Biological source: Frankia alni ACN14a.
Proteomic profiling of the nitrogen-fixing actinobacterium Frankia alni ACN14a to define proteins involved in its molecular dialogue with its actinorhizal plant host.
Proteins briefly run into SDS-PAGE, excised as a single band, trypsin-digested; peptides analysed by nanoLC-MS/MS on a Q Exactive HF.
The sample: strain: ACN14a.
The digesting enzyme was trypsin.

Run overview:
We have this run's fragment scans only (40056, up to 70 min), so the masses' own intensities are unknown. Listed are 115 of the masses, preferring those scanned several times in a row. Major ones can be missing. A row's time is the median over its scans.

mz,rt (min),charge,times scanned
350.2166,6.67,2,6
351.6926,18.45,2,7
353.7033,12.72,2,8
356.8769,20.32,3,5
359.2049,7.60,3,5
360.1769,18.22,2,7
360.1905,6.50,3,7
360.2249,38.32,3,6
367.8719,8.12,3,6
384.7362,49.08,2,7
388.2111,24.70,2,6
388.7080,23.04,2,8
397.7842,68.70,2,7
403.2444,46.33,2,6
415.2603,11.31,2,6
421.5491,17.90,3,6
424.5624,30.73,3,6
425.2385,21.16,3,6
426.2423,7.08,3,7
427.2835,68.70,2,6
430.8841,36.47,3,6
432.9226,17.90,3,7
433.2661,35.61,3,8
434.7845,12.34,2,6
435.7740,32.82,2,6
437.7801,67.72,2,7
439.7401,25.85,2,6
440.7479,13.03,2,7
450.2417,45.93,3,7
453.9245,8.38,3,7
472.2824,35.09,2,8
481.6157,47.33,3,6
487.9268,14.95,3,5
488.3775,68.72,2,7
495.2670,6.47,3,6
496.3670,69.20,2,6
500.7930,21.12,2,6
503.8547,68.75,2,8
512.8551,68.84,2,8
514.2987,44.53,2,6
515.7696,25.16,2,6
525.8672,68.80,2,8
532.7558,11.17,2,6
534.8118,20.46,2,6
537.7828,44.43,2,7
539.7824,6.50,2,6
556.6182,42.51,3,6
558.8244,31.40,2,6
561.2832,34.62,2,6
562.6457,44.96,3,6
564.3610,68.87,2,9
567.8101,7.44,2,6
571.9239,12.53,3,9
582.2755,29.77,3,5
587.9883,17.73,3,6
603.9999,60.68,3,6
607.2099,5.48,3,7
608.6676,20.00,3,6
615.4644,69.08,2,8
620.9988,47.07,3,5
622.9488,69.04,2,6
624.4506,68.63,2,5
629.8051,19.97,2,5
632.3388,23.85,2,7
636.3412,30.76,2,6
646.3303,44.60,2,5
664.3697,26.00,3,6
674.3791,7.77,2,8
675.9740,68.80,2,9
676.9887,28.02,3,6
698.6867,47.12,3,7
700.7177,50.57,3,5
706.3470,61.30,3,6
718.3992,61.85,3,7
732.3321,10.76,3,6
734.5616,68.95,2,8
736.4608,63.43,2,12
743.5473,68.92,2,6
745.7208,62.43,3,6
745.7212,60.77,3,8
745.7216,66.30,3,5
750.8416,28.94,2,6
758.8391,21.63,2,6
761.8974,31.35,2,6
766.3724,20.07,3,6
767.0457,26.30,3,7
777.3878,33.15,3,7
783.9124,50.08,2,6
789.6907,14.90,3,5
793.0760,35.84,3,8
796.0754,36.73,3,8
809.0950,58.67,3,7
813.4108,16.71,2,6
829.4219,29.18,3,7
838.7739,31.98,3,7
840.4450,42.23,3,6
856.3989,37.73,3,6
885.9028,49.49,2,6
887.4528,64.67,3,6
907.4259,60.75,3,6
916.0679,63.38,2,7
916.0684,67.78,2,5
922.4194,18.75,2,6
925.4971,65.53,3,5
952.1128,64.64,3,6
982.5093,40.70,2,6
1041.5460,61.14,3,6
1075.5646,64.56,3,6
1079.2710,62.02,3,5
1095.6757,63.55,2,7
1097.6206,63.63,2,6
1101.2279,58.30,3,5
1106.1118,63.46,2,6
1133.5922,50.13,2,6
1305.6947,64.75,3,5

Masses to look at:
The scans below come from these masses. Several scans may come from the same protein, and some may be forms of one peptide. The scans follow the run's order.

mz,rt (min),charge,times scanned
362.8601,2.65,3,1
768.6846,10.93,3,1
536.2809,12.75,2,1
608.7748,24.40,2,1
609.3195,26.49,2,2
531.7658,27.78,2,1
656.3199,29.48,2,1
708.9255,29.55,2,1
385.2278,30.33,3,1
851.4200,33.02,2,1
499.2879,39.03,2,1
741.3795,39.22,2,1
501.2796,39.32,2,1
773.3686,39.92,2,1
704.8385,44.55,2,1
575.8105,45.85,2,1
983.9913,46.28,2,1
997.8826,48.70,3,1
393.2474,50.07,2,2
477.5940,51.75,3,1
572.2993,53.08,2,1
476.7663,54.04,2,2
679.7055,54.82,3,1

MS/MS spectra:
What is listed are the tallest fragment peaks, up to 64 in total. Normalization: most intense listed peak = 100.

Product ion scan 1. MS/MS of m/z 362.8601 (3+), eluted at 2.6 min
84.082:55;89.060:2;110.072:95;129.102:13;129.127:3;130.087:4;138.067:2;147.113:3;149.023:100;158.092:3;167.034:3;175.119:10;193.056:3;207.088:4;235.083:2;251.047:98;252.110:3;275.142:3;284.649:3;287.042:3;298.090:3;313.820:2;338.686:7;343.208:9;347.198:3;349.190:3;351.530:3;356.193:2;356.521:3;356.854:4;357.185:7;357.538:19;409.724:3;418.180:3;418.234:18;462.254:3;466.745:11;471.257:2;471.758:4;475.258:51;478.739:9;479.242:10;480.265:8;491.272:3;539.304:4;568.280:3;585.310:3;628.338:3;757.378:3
Fragment annotation:
y1: 175.119
y3: 343.208
y6^2: 347.198
y8^2: 418.234
y9^2: 475.258
b2: 252.110
y1-17: 158.092
y5-17: 539.304
y6-17^2: 338.686
y8-17^2: 409.724
y9-17^2: 466.745
b2-17: 235.083
precursor-18^3: 356.854
precursor-17^3: 357.185
H immonium: 110.072
Proposed peptide: HNAAHGRPAR
Chance of being right: 99%

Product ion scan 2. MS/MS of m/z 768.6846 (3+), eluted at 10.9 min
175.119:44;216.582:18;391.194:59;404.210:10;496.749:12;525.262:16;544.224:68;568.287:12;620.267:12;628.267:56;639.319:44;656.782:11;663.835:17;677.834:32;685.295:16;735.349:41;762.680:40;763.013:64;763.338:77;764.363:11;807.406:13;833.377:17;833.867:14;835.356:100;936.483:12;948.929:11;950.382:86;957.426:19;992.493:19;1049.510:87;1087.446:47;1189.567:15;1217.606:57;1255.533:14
Fragment annotation:
y1: 175.119
y3: 391.194
y6: 620.267
y9: 835.356
y10: 950.382
y11: 1087.446
y11^2: 544.224
y13: 1255.533
y13^2: 628.267
y14^2: 656.782
y15^2: 685.295
y18^2: 833.377
b6: 568.287
b7: 639.319
b9: 807.406
b9^2: 404.210
b11: 992.493
b11^2: 496.749
b12: 1049.510
b12^2: 525.262
b14: 1217.606
b15^2: 677.834
b16^2: 735.349
b22^2: 957.426
b22-17^2: 948.929
precursor-18^3: 762.680
precursor-17^3: 763.013
Proposed peptide: RGPAGEAPAQGGPAHDGGTGGDSER
Chance of being right: 99%

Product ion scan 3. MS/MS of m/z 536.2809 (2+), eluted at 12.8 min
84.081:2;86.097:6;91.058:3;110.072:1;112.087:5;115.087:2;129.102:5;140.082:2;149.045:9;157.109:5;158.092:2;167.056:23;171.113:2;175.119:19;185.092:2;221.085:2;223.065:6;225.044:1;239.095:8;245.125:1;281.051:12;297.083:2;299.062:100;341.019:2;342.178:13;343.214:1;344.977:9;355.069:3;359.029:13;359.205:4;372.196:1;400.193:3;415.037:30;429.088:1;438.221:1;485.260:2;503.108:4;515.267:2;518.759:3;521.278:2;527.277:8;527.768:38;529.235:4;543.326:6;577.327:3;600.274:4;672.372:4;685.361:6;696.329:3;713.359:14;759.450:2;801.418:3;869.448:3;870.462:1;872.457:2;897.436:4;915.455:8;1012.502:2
Fragment annotation:
y1: 175.119
y3: 359.205
y5: 543.326
y6: 672.372
y7: 801.418
y8: 915.455
b3: 400.193
b4: 529.235
b5: 600.274
b6: 713.359
b8: 897.436
y1-18: 157.109
y1-17: 158.092
y2-17: 245.125
y3-17: 342.178
b6-17: 696.329
a3: 372.196
a6: 685.361
a8: 869.448
precursor-18^2: 527.277
precursor-17^2: 527.768
L/I immonium: 86.097
R-17 immonium: 112.087
Proposed peptide: RNEEALPSR
Chance of being right: 99%

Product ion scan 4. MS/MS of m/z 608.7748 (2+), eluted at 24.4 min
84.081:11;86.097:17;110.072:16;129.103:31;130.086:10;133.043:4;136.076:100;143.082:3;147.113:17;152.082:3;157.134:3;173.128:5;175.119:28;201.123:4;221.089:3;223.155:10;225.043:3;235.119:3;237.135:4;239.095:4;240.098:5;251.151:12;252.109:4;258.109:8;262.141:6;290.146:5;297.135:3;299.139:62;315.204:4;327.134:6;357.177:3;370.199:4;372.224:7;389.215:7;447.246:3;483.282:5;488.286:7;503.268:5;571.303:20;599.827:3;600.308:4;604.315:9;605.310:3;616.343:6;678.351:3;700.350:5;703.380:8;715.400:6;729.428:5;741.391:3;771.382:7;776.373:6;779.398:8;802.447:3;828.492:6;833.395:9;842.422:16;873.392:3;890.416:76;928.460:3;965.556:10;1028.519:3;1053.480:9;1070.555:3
Fragment annotation:
y1: 175.119
y2: 290.146
y3: 389.215
y4: 488.286
y5: 616.343
y6: 776.373
y7: 833.395
y8: 890.416
y9: 1053.480
b2: 327.134
y8-17: 873.392
a2: 299.139
C(cam) immonium: 133.043
Y immonium: 136.076
Proposed peptide: YYGGC(cam)QVVDR
Chance of being right: 99%
Probably co-isolated: IKEAHGGEVTVVTMGPAK/3 at m/z 608.66, with y1 147.113, y3 315.204, y4 372.224, y5 503.268, y6 604.315, y7 703.380, y8 802.447

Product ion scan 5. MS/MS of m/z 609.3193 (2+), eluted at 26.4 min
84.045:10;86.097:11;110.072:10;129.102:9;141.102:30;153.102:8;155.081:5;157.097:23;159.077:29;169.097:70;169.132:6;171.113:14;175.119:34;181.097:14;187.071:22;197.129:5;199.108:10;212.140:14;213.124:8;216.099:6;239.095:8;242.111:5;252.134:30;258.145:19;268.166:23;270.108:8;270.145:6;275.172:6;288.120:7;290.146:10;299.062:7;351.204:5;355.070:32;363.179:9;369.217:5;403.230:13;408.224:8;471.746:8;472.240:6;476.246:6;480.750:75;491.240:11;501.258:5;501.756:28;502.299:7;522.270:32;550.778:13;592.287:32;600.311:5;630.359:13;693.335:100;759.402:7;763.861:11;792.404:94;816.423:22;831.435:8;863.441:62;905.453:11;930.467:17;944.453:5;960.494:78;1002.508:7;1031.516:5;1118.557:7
Fragment annotation:
y1: 175.119
y3: 363.179
y4: 491.240
y5: 592.287
y6: 693.335
y7: 792.404
y8: 863.441
y9: 960.494
y9^2: 480.750
y11: 1118.557
b2: 157.097
b3: 258.145
y9-18^2: 471.746
y9-17^2: 472.240
y10-18^2: 522.270
y11-18^2: 550.778
b5-18: 408.224
a2: 129.102
precursor-18^2: 600.311
internal-PA-28: 141.102
internal-GT: 159.077
internal-PA: 169.097
internal-AV: 171.113
internal-TP-18: 181.097
internal-TP: 199.108
internal-TPA-18: 252.134
internal-PAV: 268.166
internal-TPA: 270.145
Q-17 immonium: 84.045
Proposed peptide: VGTPAVTTQGMR
Chance of being right: 99%

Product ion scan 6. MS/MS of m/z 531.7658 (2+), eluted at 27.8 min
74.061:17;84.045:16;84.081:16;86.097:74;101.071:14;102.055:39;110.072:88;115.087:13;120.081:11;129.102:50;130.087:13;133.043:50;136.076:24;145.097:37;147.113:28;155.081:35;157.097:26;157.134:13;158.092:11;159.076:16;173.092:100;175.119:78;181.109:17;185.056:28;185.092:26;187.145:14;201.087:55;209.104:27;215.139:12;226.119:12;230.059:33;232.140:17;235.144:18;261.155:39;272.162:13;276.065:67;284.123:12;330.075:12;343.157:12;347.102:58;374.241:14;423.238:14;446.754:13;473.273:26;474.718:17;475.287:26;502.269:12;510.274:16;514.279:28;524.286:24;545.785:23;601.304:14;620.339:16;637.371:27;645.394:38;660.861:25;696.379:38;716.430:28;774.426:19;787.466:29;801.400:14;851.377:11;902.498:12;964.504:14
Fragment annotation:
y1: 147.113
y2: 261.155
y3: 374.241
y4: 475.287
y6: 645.394
y7: 716.430
y8: 787.466
y9: 902.498
b2: 276.065
b3: 347.102
y1-18: 129.102
y1-17: 130.087
a1: 133.043
internal-GIT: 272.162
T immonium: 74.061
K-17 immonium: 84.081
L/I immonium: 86.097
Proposed peptide: C(cam)DAAGITLNK
Chance of being right: 99%
Probably co-isolated: AETAESGTAHLTFTR/3 at m/z 531.26, with y1 175.119, b2 201.087, y3 423.238, y4 524.286, y5 637.371, y6 774.426

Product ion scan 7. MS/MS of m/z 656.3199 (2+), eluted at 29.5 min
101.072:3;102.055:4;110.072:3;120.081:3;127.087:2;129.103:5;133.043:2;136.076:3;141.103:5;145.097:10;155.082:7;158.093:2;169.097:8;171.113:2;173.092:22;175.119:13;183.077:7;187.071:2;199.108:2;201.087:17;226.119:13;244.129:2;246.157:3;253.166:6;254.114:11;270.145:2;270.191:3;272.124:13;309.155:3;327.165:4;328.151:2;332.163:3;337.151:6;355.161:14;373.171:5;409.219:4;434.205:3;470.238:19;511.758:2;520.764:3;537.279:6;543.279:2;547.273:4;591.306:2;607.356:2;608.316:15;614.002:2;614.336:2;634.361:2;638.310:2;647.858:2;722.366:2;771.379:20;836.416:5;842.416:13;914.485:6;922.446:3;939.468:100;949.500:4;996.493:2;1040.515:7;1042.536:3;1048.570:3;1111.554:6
Fragment annotation:
y1: 175.119
y2: 246.157
y3: 409.219
y4: 537.279
y5: 608.316
y6: 771.379
y7: 842.416
y8: 939.468
y8^2: 470.238
y9: 1040.515
y9^2: 520.764
y10: 1111.554
b2: 201.087
b3: 272.124
b4: 373.171
y1-17: 158.093
y8-17: 922.446
y9-18^2: 511.758
y10-18^2: 547.273
b2-18: 183.077
b3-18: 254.114
b4-18: 355.161
a1: 102.055
a2: 173.092
a3: 244.129
internal-PA-28: 141.103
internal-PA: 169.097
internal-TP-28: 171.113
internal-TP: 199.108
internal-ATP: 270.145
internal-PAY: 332.163
internal-AYAQ: 434.205
Q immonium: 101.072
Y immonium: 136.076
Proposed peptide: EAATPAYAQYAR
Chance of being right: 99%
Probably co-isolated: EGIC(cam)GSC(cam)GVVINGQAHGPR/3 at m/z 656.64, with b2 187.071, y7 722.366, y8 836.416, y9 949.500, y10 1048.570

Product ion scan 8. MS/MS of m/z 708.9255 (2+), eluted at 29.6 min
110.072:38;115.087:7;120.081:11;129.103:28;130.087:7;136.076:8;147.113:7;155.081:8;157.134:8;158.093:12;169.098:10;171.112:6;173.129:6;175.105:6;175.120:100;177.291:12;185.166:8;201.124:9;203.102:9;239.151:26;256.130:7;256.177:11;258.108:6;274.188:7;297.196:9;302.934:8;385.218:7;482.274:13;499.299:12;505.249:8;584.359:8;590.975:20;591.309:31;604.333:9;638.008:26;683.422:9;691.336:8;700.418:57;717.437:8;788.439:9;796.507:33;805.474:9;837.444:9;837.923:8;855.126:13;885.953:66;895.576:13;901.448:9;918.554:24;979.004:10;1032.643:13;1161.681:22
Fragment annotation:
y1: 175.120
y2: 274.188
y5: 499.299
y7: 683.422
y8: 796.507
y9: 895.576
y10: 1032.643
y11: 1161.681
b2: 256.177
b3: 385.218
b7: 805.474
b8: 918.554
y1-17: 158.093
y5-17: 482.274
b2-17: 239.151
b4-17: 505.249
b7-17: 788.439
precursor-17^2: 700.418
internal-PA: 169.098
H immonium: 110.072
Proposed peptide: VREHVLALPAGVR
Chance of being right: 99%

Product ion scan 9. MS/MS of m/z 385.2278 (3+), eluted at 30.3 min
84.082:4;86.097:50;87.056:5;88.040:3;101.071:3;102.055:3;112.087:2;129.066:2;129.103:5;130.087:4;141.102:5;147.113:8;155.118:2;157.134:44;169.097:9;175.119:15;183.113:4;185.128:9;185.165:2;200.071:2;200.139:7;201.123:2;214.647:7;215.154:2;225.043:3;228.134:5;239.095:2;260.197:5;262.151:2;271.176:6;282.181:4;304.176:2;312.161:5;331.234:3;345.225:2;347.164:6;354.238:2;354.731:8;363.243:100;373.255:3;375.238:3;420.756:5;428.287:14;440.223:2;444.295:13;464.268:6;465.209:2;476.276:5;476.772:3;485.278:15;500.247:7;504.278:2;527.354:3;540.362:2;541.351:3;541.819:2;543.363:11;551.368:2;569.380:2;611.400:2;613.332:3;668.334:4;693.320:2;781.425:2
Fragment annotation:
y1: 175.119
y6^2: 363.243
y7^2: 420.756
y8^2: 485.278
y9^2: 541.819
b2: 185.128
y4-17: 540.362
y5-17: 611.400
y6-17^2: 354.731
y8-18^2: 476.276
a2: 157.134
internal-PA-28: 141.102
internal-PA: 169.097
internal-PAL: 282.181
internal-PALLR: 551.368
L/I immonium: 86.097
D immonium: 88.040
E immonium: 102.055
R-17 immonium: 112.087
Proposed peptide: AIEDPALLRR
Chance of being right: 99%

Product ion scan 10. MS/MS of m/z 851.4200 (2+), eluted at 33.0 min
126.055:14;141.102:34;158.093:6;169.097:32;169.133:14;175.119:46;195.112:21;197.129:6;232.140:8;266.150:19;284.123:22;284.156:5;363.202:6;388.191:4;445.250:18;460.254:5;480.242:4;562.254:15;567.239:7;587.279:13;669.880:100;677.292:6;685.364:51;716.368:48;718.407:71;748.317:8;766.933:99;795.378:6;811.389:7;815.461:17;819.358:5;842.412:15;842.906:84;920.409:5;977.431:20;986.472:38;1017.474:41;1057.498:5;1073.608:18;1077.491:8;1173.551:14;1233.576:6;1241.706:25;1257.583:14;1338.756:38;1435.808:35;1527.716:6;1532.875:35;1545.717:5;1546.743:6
Fragment annotation:
y1: 175.119
y4: 445.250
y7: 716.368
y9: 1017.474
y15: 1545.717
b7: 685.364
b9: 986.472
b10: 1057.498
b12: 1257.583
b15: 1527.716
y1-17: 158.093
precursor-18^2: 842.412
precursor-17^2: 842.906
Proposed peptide: RLGAATDWDAAEQAAR
Chance of being right: 90%

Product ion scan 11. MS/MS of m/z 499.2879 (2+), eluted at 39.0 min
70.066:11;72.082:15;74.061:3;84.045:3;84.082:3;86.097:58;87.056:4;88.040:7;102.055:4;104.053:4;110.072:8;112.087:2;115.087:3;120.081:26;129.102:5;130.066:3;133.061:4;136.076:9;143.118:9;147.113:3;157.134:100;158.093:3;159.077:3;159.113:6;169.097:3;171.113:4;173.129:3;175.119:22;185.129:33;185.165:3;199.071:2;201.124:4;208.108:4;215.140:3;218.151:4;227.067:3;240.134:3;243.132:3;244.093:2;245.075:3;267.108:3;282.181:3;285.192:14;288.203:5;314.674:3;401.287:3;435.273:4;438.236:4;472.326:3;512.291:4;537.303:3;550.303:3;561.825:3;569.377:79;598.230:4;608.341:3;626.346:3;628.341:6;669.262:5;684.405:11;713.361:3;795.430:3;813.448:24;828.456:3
Against scan 9, this peptide measures about 156.10 Da lighter. Shared peaks include that scan's b2 and y1. Shifted by that mass, divided by the ion's charge: that scan's y6^2 to 285.192 (y5^2 here).
Fragment annotation:
y1: 175.119
y2: 288.203
y3: 401.287
y4: 472.326
y5: 569.377
y5^2: 285.192
y6: 684.405
y7: 813.448
b2: 185.129
y1-17: 158.093
y7-18: 795.430
a2: 157.134
internal-PA: 169.097
internal-IE-28: 215.140
internal-ED-18: 227.067
internal-IE: 243.132
internal-ED: 245.075
internal-PAL: 282.181
P immonium: 70.066
E-18 immonium: 84.045
L/I immonium: 86.097
D immonium: 88.040
E immonium: 102.055
R-17 immonium: 112.087
Proposed peptide: AIEDPALLR
Chance of being right: 99%
Probably co-isolated: HEEMAAFAAVGYAK/3 at m/z 498.91, with y1 147.113, y2 218.151, b2 267.108, y4 438.236, y5 537.303, b5 598.230, y6 608.341

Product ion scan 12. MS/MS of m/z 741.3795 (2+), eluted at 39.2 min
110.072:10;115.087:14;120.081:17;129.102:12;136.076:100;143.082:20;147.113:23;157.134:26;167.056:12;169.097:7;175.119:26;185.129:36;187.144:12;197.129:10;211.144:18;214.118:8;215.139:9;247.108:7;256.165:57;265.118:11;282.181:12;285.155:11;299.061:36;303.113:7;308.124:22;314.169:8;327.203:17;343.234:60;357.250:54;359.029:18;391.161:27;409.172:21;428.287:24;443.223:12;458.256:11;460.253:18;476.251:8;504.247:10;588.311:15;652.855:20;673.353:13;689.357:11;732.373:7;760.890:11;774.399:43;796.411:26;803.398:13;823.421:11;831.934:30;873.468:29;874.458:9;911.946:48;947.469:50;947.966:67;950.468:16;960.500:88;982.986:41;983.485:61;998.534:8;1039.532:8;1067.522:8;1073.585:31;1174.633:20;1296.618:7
Fragment annotation:
y1: 147.113
y3: 343.234
y4: 458.256
y6: 673.353
y7: 774.399
y8: 873.468
y9: 960.500
y10: 1073.585
y11: 1174.633
b3: 308.124
b4: 409.172
y1-18: 129.102
b4-18: 391.161
b5-18: 504.247
precursor-18^2: 732.373
Y immonium: 136.076
Proposed peptide: SGYTLSVTNTDPVK
Chance of being right: 99%
Probably co-isolated: AALAAC(cam)AATDRVVFNTGAPSTR/3 at m/z 740.71, with b2 143.082, y1 175.119, b3 256.165, b4 327.203, y4 460.253, y6 588.311, y7 689.357, y8 803.398, y9 950.468

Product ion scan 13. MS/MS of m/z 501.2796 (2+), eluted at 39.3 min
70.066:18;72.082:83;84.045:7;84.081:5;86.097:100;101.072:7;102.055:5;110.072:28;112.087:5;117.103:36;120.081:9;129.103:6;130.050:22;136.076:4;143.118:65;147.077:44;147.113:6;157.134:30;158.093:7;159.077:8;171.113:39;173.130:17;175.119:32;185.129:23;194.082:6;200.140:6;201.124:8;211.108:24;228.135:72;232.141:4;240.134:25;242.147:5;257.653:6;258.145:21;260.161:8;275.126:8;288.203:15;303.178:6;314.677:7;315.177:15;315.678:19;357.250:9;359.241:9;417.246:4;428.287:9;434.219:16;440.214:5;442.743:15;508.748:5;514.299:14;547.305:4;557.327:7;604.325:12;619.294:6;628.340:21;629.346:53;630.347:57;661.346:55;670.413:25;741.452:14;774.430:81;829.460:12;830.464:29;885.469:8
Fragment annotation:
y1: 175.119
y2: 232.141
y3: 303.178
y4: 434.219
y5: 547.305
y6: 604.325
y7: 661.346
y8: 774.430
b2: 228.135
y1-17: 158.093
y9-17: 885.469
b2-17: 211.108
a2: 200.140
V immonium: 72.082
Q-17 immonium: 84.045
L/I immonium: 86.097
Q immonium: 101.072
R-17 immonium: 112.087
Proposed peptide: VQLGGIMAGR
Chance of being right: 99%

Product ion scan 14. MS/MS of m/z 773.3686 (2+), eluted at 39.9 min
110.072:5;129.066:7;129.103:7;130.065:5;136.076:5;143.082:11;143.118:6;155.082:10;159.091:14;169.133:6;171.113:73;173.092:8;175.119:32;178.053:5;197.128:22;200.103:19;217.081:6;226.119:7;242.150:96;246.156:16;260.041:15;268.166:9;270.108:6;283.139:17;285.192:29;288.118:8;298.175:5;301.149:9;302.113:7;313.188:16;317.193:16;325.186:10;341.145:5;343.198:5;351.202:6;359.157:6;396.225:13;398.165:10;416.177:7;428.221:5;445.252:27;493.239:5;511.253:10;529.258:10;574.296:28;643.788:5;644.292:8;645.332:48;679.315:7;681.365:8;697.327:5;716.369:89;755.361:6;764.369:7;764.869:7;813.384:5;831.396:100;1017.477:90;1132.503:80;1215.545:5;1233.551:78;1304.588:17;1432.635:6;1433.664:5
Relative to scan 10, the neutral mass is about 156.10 Da lighter. Shared peaks include that scan's y1, y4, y7 and y9. Shifted by that mass: scan 10's b7 to 529.258 (b6 here).
Fragment annotation:
y1: 175.119
y2: 246.156
y3: 317.193
y4: 445.252
y5: 574.296
y6: 645.332
y7: 716.369
y8: 831.396
y9: 1017.477
y10: 1132.503
y11: 1233.551
y12: 1304.588
y14: 1432.635
b2: 171.113
b3: 242.150
b4: 313.188
b6: 529.258
y4-17: 428.221
y8-18: 813.384
y11-18: 1215.545
y12-18^2: 643.788
y13-18^2: 679.315
b5-18: 396.225
b6-18: 511.253
b7-18: 697.327
a2: 143.118
a4: 285.192
precursor-18^2: 764.369
internal-GA: 129.066
internal-AA: 143.082
internal-AT-18: 155.082
internal-AT: 173.092
internal-QA: 200.103
internal-TD: 217.081
internal-ATD-18: 270.108
internal-ATD: 288.118
internal-GAAT: 301.149
internal-DW: 302.113
internal-AATD: 359.157
W immonium: 159.091
y12-18^2+i: 644.292
precursor-18^2+i: 764.869
Proposed peptide: LGAATDWDAAEQAAR
Chance of being right: 99%

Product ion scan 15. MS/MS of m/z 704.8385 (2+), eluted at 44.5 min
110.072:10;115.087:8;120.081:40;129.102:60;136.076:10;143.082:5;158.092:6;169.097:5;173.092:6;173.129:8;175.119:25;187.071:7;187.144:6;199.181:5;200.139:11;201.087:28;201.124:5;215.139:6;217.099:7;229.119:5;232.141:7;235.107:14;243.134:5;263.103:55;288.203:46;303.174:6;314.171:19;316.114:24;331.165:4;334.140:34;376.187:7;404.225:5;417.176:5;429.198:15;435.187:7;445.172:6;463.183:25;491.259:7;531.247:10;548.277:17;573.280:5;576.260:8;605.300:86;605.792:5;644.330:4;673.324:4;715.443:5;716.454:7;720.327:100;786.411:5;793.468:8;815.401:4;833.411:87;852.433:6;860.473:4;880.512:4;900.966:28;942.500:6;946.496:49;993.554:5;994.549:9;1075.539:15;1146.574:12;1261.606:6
Fragment annotation:
y1: 175.119
y2: 232.141
y3: 303.174
y4: 404.225
y5: 491.259
y6: 548.277
y7: 605.300
y8: 720.327
y9: 833.411
y10: 946.496
y11: 1075.539
y12: 1146.574
y13: 1261.606
b2: 263.103
b3: 334.140
b4: 463.183
y1-17: 158.092
y6-17: 531.247
y9-18: 815.401
b4-18: 445.172
a2: 235.107
a4: 435.187
internal-TA: 173.092
internal-DA: 187.071
internal-AE: 201.087
internal-LD-28: 201.124
internal-EL-28: 215.139
internal-LD: 229.119
internal-EL: 243.134
internal-AEL: 314.171
internal-DAE: 316.114
internal-DAEL: 429.198
F immonium: 120.081
Proposed peptide: FDAELLDGGSTAGR
Chance of being right: 99%

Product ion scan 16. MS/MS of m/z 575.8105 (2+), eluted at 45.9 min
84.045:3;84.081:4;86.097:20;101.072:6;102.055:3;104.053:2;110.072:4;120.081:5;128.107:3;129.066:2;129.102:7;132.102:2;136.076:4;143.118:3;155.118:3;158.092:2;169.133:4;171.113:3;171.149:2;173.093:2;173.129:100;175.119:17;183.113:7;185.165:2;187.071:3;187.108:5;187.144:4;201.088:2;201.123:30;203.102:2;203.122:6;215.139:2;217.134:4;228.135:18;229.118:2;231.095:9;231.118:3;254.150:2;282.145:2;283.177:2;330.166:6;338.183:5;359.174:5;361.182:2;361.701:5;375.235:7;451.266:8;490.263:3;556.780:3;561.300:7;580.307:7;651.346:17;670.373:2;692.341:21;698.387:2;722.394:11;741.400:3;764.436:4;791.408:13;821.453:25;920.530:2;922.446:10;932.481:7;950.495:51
Fragment annotation:
y1: 175.119
y2: 338.183
y3: 451.266
y4: 580.307
y5: 651.346
y6: 764.436
y7: 821.453
y8: 950.495
b2: 201.123
b3: 330.166
y1-17: 158.092
y8-18: 932.481
b2-18: 183.113
a2: 173.129
internal-GL-28: 143.118
internal-GL: 171.113
internal-AE-28: 173.093
internal-EG: 187.071
internal-AE: 201.088
internal-VE: 229.118
E-18 immonium: 84.045
L/I immonium: 86.097
E immonium: 102.055
Y immonium: 136.076
Proposed peptide: TVEGLAELYR
Chance of being right: 99%
Probably co-isolated: GAVMVMADLSR/2 at m/z 575.29, with b2 129.066, b3 228.135, b4 359.174, y3 375.235, y4 490.263, y5 561.300, y6 692.341, y7 791.408, y8 922.446

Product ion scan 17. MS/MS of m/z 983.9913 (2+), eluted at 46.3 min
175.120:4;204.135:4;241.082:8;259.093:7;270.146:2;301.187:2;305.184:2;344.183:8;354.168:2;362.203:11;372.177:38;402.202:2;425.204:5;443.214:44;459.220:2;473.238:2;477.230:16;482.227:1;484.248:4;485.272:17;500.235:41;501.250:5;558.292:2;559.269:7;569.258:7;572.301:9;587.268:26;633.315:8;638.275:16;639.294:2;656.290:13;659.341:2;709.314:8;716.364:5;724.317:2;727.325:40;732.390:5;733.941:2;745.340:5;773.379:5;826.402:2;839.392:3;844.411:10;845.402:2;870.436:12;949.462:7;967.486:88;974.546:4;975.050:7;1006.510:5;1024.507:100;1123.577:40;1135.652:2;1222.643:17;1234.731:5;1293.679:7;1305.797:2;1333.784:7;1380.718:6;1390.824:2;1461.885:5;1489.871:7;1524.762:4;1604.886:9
Fragment annotation:
y3: 301.187
y5: 485.272
y6: 572.301
y7: 659.341
y8: 716.364
y9: 773.379
y10: 870.436
y11: 967.486
y11^2: 484.248
y12: 1024.507
y13: 1123.577
y14: 1222.643
y15: 1293.679
y16: 1380.718
y18: 1524.762
b2: 259.093
b3: 372.177
b4: 443.214
b5: 500.235
b6: 587.268
b8: 745.340
b9: 844.411
b2-18: 241.082
b3-18: 354.168
b4-18: 425.204
b5-18: 482.227
b6-18: 569.258
b7-18: 656.290
b8-18: 727.325
b9-18: 826.402
a3: 344.183
a6: 559.269
Proposed peptide: (ac)-SELAGSSAVVGPPGGSSPSGPK
Chance of being right: 99%

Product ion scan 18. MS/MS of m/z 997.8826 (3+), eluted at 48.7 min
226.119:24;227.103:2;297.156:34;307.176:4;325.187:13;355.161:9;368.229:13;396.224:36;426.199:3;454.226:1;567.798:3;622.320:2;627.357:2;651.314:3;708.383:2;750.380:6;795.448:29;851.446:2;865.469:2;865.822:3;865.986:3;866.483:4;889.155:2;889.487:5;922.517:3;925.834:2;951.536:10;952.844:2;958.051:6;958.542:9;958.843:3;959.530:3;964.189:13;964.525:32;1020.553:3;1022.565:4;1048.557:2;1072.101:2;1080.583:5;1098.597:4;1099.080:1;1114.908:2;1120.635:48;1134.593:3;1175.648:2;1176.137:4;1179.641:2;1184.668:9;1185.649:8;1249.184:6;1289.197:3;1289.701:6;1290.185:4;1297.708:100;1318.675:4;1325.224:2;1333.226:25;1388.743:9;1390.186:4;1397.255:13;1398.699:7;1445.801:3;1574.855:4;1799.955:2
Fragment annotation:
y7: 627.357
y9: 795.448
y11: 951.536
y12: 1080.583
y13: 1179.641
y17: 1574.855
y18^2: 865.986
y19^2: 922.517
y20^2: 958.051
y21^2: 1022.565
y22^2: 1072.101
y23^2: 1120.635
y24^2: 1184.668
y25^2: 1249.184
y26^2: 1297.708
y27^2: 1333.226
y27^3: 889.155
y28^2: 1397.255
y29^2: 1445.801
y29^3: 964.189
b3: 325.187
b4: 396.224
b6: 622.320
b7: 750.380
b13^2: 708.383
b20^2: 1048.557
y24-18^2: 1175.648
y24-17^2: 1176.137
y26-17^2: 1289.197
y28-17^2: 1388.743
b3-18: 307.176
a4: 368.229
internal-PQ: 226.119
internal-PE: 227.103
internal-PQA: 297.156
internal-PEQ: 355.161
internal-QAPE: 426.199
internal-PQAPEQ: 651.314
y18^2+i: 866.483
y27^3+i: 889.487
y29^3+i: 964.525
y26-17^2+i: 1289.701
Proposed peptide: VPQAPEQPVEALRPVQAVEGVPAGPGVAAR selected as M+2
Chance of being right: 99%

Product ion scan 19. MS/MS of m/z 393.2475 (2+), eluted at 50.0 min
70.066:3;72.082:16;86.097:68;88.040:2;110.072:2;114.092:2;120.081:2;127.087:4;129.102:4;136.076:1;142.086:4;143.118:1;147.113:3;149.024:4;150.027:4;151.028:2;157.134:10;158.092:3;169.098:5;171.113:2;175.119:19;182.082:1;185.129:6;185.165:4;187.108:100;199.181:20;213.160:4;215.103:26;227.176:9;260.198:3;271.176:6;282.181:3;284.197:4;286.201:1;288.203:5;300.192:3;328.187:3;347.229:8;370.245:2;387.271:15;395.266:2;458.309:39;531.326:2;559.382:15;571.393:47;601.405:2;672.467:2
Fragment annotation:
y1: 175.119
y2: 288.203
y3: 387.271
y4: 458.309
y5: 571.393
y5^2: 286.201
b2: 215.103
b3: 328.187
y1-17: 158.092
y2-17: 271.176
y3-17: 370.245
a1: 88.040
a2: 187.108
a3: 300.192
internal-AV-28: 143.118
internal-LA-28: 157.134
internal-AV: 171.113
internal-LA: 185.129
internal-VL-28: 185.165
internal-VL: 213.160
internal-VLA: 284.197
V immonium: 72.082
L/I immonium: 86.097
Proposed peptide: DVLAVLR
Chance of being right: 98%

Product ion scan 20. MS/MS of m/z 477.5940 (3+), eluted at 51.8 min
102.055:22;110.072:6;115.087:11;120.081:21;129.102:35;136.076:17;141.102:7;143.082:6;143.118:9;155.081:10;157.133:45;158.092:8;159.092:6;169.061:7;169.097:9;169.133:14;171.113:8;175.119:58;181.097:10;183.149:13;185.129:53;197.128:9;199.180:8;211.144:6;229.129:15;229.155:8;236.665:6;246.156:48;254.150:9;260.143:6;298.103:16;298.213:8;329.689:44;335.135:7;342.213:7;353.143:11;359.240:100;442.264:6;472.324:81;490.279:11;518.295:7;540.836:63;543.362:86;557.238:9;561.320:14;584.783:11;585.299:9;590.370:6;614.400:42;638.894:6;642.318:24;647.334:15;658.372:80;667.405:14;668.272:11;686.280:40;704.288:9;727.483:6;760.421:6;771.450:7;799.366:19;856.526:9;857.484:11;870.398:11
Fragment annotation:
y1: 175.119
y2: 246.156
y3: 359.240
y4: 472.324
y4^2: 236.665
y5: 543.362
y6: 614.400
y7: 727.483
y8: 856.526
b6: 704.288
y1-17: 158.092
y2-17: 229.129
y3-17: 342.213
b2-18: 169.061
b3-18: 298.103
b5-18: 557.238
b6-18: 686.280
b7-18: 799.366
b8-18: 870.398
a1: 102.055
internal-AA-28: 115.087
internal-AA: 143.082
internal-MK: 260.143
internal-KEIA: 442.264
Proposed peptide: EGEMKEIAALIAR
Chance of being right: 99%
Probably co-isolated: ALLPAMLAR/2 at m/z 478.29, with b2 185.129, b3 298.213, y4 490.279, y5 561.320, y6 658.372, y7 771.450

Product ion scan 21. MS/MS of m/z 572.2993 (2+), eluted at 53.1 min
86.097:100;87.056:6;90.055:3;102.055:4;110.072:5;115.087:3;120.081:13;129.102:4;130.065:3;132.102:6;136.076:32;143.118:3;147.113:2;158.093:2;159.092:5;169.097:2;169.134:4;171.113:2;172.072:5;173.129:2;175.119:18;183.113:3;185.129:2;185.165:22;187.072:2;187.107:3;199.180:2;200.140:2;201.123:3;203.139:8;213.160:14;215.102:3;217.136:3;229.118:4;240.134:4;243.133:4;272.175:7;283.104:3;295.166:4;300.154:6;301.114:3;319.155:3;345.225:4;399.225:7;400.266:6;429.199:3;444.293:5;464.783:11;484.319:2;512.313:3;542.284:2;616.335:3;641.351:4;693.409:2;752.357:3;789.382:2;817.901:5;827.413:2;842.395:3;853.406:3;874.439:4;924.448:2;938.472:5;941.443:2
Fragment annotation:
y1: 90.055
y2: 203.139
b2: 213.160
b4: 399.225
b5: 512.313
b6: 641.351
b8: 827.413
y2-18: 185.129
y3-17: 300.154
y8-18: 842.395
a2: 185.165
internal-GN: 172.072
internal-AD: 187.072
internal-DL-28: 201.123
internal-DL: 229.118
internal-LE: 243.133
internal-EGN-18: 283.104
internal-EGN: 301.114
internal-ADLE: 429.199
L/I immonium: 86.097
N immonium: 87.056
E immonium: 102.055
Proposed peptide: VLADLEEGNLA
Chance of being right: 99%

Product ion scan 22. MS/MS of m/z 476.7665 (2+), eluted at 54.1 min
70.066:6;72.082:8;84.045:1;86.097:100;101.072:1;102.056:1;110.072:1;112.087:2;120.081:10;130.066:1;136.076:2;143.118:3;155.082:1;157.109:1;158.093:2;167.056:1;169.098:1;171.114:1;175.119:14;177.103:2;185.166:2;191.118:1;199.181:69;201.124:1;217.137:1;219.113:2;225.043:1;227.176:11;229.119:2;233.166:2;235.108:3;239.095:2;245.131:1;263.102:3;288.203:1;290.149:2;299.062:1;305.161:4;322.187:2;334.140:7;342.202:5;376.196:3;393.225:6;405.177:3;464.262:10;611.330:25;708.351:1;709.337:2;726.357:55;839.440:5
Fragment annotation:
y1: 175.119
y2: 322.187
y3: 393.225
y4: 464.262
y5: 611.330
y6: 726.357
y7: 839.440
b2: 227.176
b3: 342.202
y1-18: 157.109
y1-17: 158.093
y2-17: 305.161
y3-17: 376.196
y6-18: 708.351
y6-17: 709.337
a2: 199.181
internal-FA-28: 191.118
internal-ID-28: 201.124
internal-FA: 219.113
internal-ID: 229.119
internal-DF-28: 235.108
internal-DF: 263.102
internal-FAA: 290.149
internal-DFA: 334.140
internal-DFAA: 405.177
L/I immonium: 86.097
R-17 immonium: 112.087
F immonium: 120.081
Proposed peptide: LIDFAAFR
Chance of being right: 99%

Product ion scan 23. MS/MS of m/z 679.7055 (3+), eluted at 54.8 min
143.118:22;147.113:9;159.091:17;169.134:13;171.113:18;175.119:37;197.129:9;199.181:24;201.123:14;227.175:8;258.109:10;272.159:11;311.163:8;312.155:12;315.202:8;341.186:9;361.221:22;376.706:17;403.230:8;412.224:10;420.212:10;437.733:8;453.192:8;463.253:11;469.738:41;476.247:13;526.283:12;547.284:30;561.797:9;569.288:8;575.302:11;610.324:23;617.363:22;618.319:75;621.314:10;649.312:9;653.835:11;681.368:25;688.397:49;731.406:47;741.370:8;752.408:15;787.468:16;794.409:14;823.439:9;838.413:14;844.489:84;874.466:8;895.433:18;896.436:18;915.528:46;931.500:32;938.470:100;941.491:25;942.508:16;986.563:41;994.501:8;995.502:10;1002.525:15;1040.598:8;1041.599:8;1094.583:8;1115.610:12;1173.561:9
Fragment annotation:
y1: 175.119
y3: 403.230
y5: 617.363
y6: 688.397
y7: 787.468
y8: 844.489
y9: 915.528
y10: 986.563
b2: 171.113
b6: 610.324
b7: 681.368
b7^2: 341.186
b8: 752.408
b8^2: 376.706
b9: 823.439
b9^2: 412.224
b10: 938.470
b10^2: 469.738
b11^2: 526.283
b12^2: 561.797
a2: 143.118
internal-AAD: 258.109
internal-VAT: 272.159
Proposed peptide: AVRDPAAAADIAAGVATLVER
Chance of being right: 99%
Probably co-isolated: LIDDSKVVAVVGPMFSGATK/3 at m/z 678.70, with y1 147.113, b2 227.175, y5 463.253, y8 838.413, y9 895.433, y10 994.501, b10 1040.598

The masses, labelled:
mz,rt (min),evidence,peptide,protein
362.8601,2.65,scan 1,HNAAHGRPAR,lat
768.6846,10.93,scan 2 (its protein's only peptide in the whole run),RGPAGEAPAQGGPAHDGGTGGDSER,PSP1 C-terminal domain-containing protein (Q0RBI1) (rests on one peptide)
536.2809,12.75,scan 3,RNEEALPSR,Adenosine deaminase (Q0RRX3)
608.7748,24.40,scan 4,YYGGC(cam)QVVDR,glyA
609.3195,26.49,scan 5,VGTPAVTTQGMR,glyA
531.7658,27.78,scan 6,C(cam)DAAGITLNK,glyA
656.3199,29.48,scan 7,EAATPAYAQYAR,glyA
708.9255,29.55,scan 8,VREHVLALPAGVR,lat
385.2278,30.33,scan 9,AIEDPALLRR,Adenosine deaminase (Q0RRX3)
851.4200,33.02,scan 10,RLGAATDWDAAEQAAR,Adenosine deaminase (Q0RRX3)
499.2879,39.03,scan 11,AIEDPALLR,Adenosine deaminase (Q0RRX3)
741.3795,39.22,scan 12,SGYTLSVTNTDPVK,lat
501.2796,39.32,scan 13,VQLGGIMAGR,lat
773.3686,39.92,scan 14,LGAATDWDAAEQAAR,Adenosine deaminase (Q0RRX3)
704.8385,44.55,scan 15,FDAELLDGGSTAGR,Adenosine deaminase (Q0RRX3)
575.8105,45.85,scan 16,TVEGLAELYR,Adenosine deaminase (Q0RRX3)
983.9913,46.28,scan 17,(ac)-SELAGSSAVVGPPGGSSPSGPK,Adenosine deaminase (Q0RRX3)
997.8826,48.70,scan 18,VPQAPEQPVEALRPVQAVEGVPAGPGVAAR selected as M+2,lat
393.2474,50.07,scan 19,DVLAVLR,lat
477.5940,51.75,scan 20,EGEMKEIAALIAR,glyA
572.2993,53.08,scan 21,VLADLEEGNLA,lat
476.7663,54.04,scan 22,LIDFAAFR,glyA
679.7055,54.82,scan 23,AVRDPAAAADIAAGVATLVER,glyA

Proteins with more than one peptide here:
- Scans 1, 8, 12, 13, 18, 19 and 21: 7 peptides of L-lysine-epsilon aminotransferase (lat, Q0RHH1). These scans cover residues 5-41, 162-171, 187-200, 321-330, 427-439 and 464-474 of its 474 residues.
- Scans 3, 9, 10, 11, 14, 15, 16 and 17: 8 peptides of Adenosine deaminase (FRAAL1027, Q0RRX3). These scans cover residues 2-23, 45-63, 236-245, 335-350 and 360-373 of its 402 residues.
- Scans 4, 5, 6, 7, 20, 22 and 23: 7 peptides of Serine hydroxymethyltransferase (glyA, Q0RDA3). These scans cover residues 69-78, 186-193, 281-292, 340-349 and 367-412 of its 418 residues.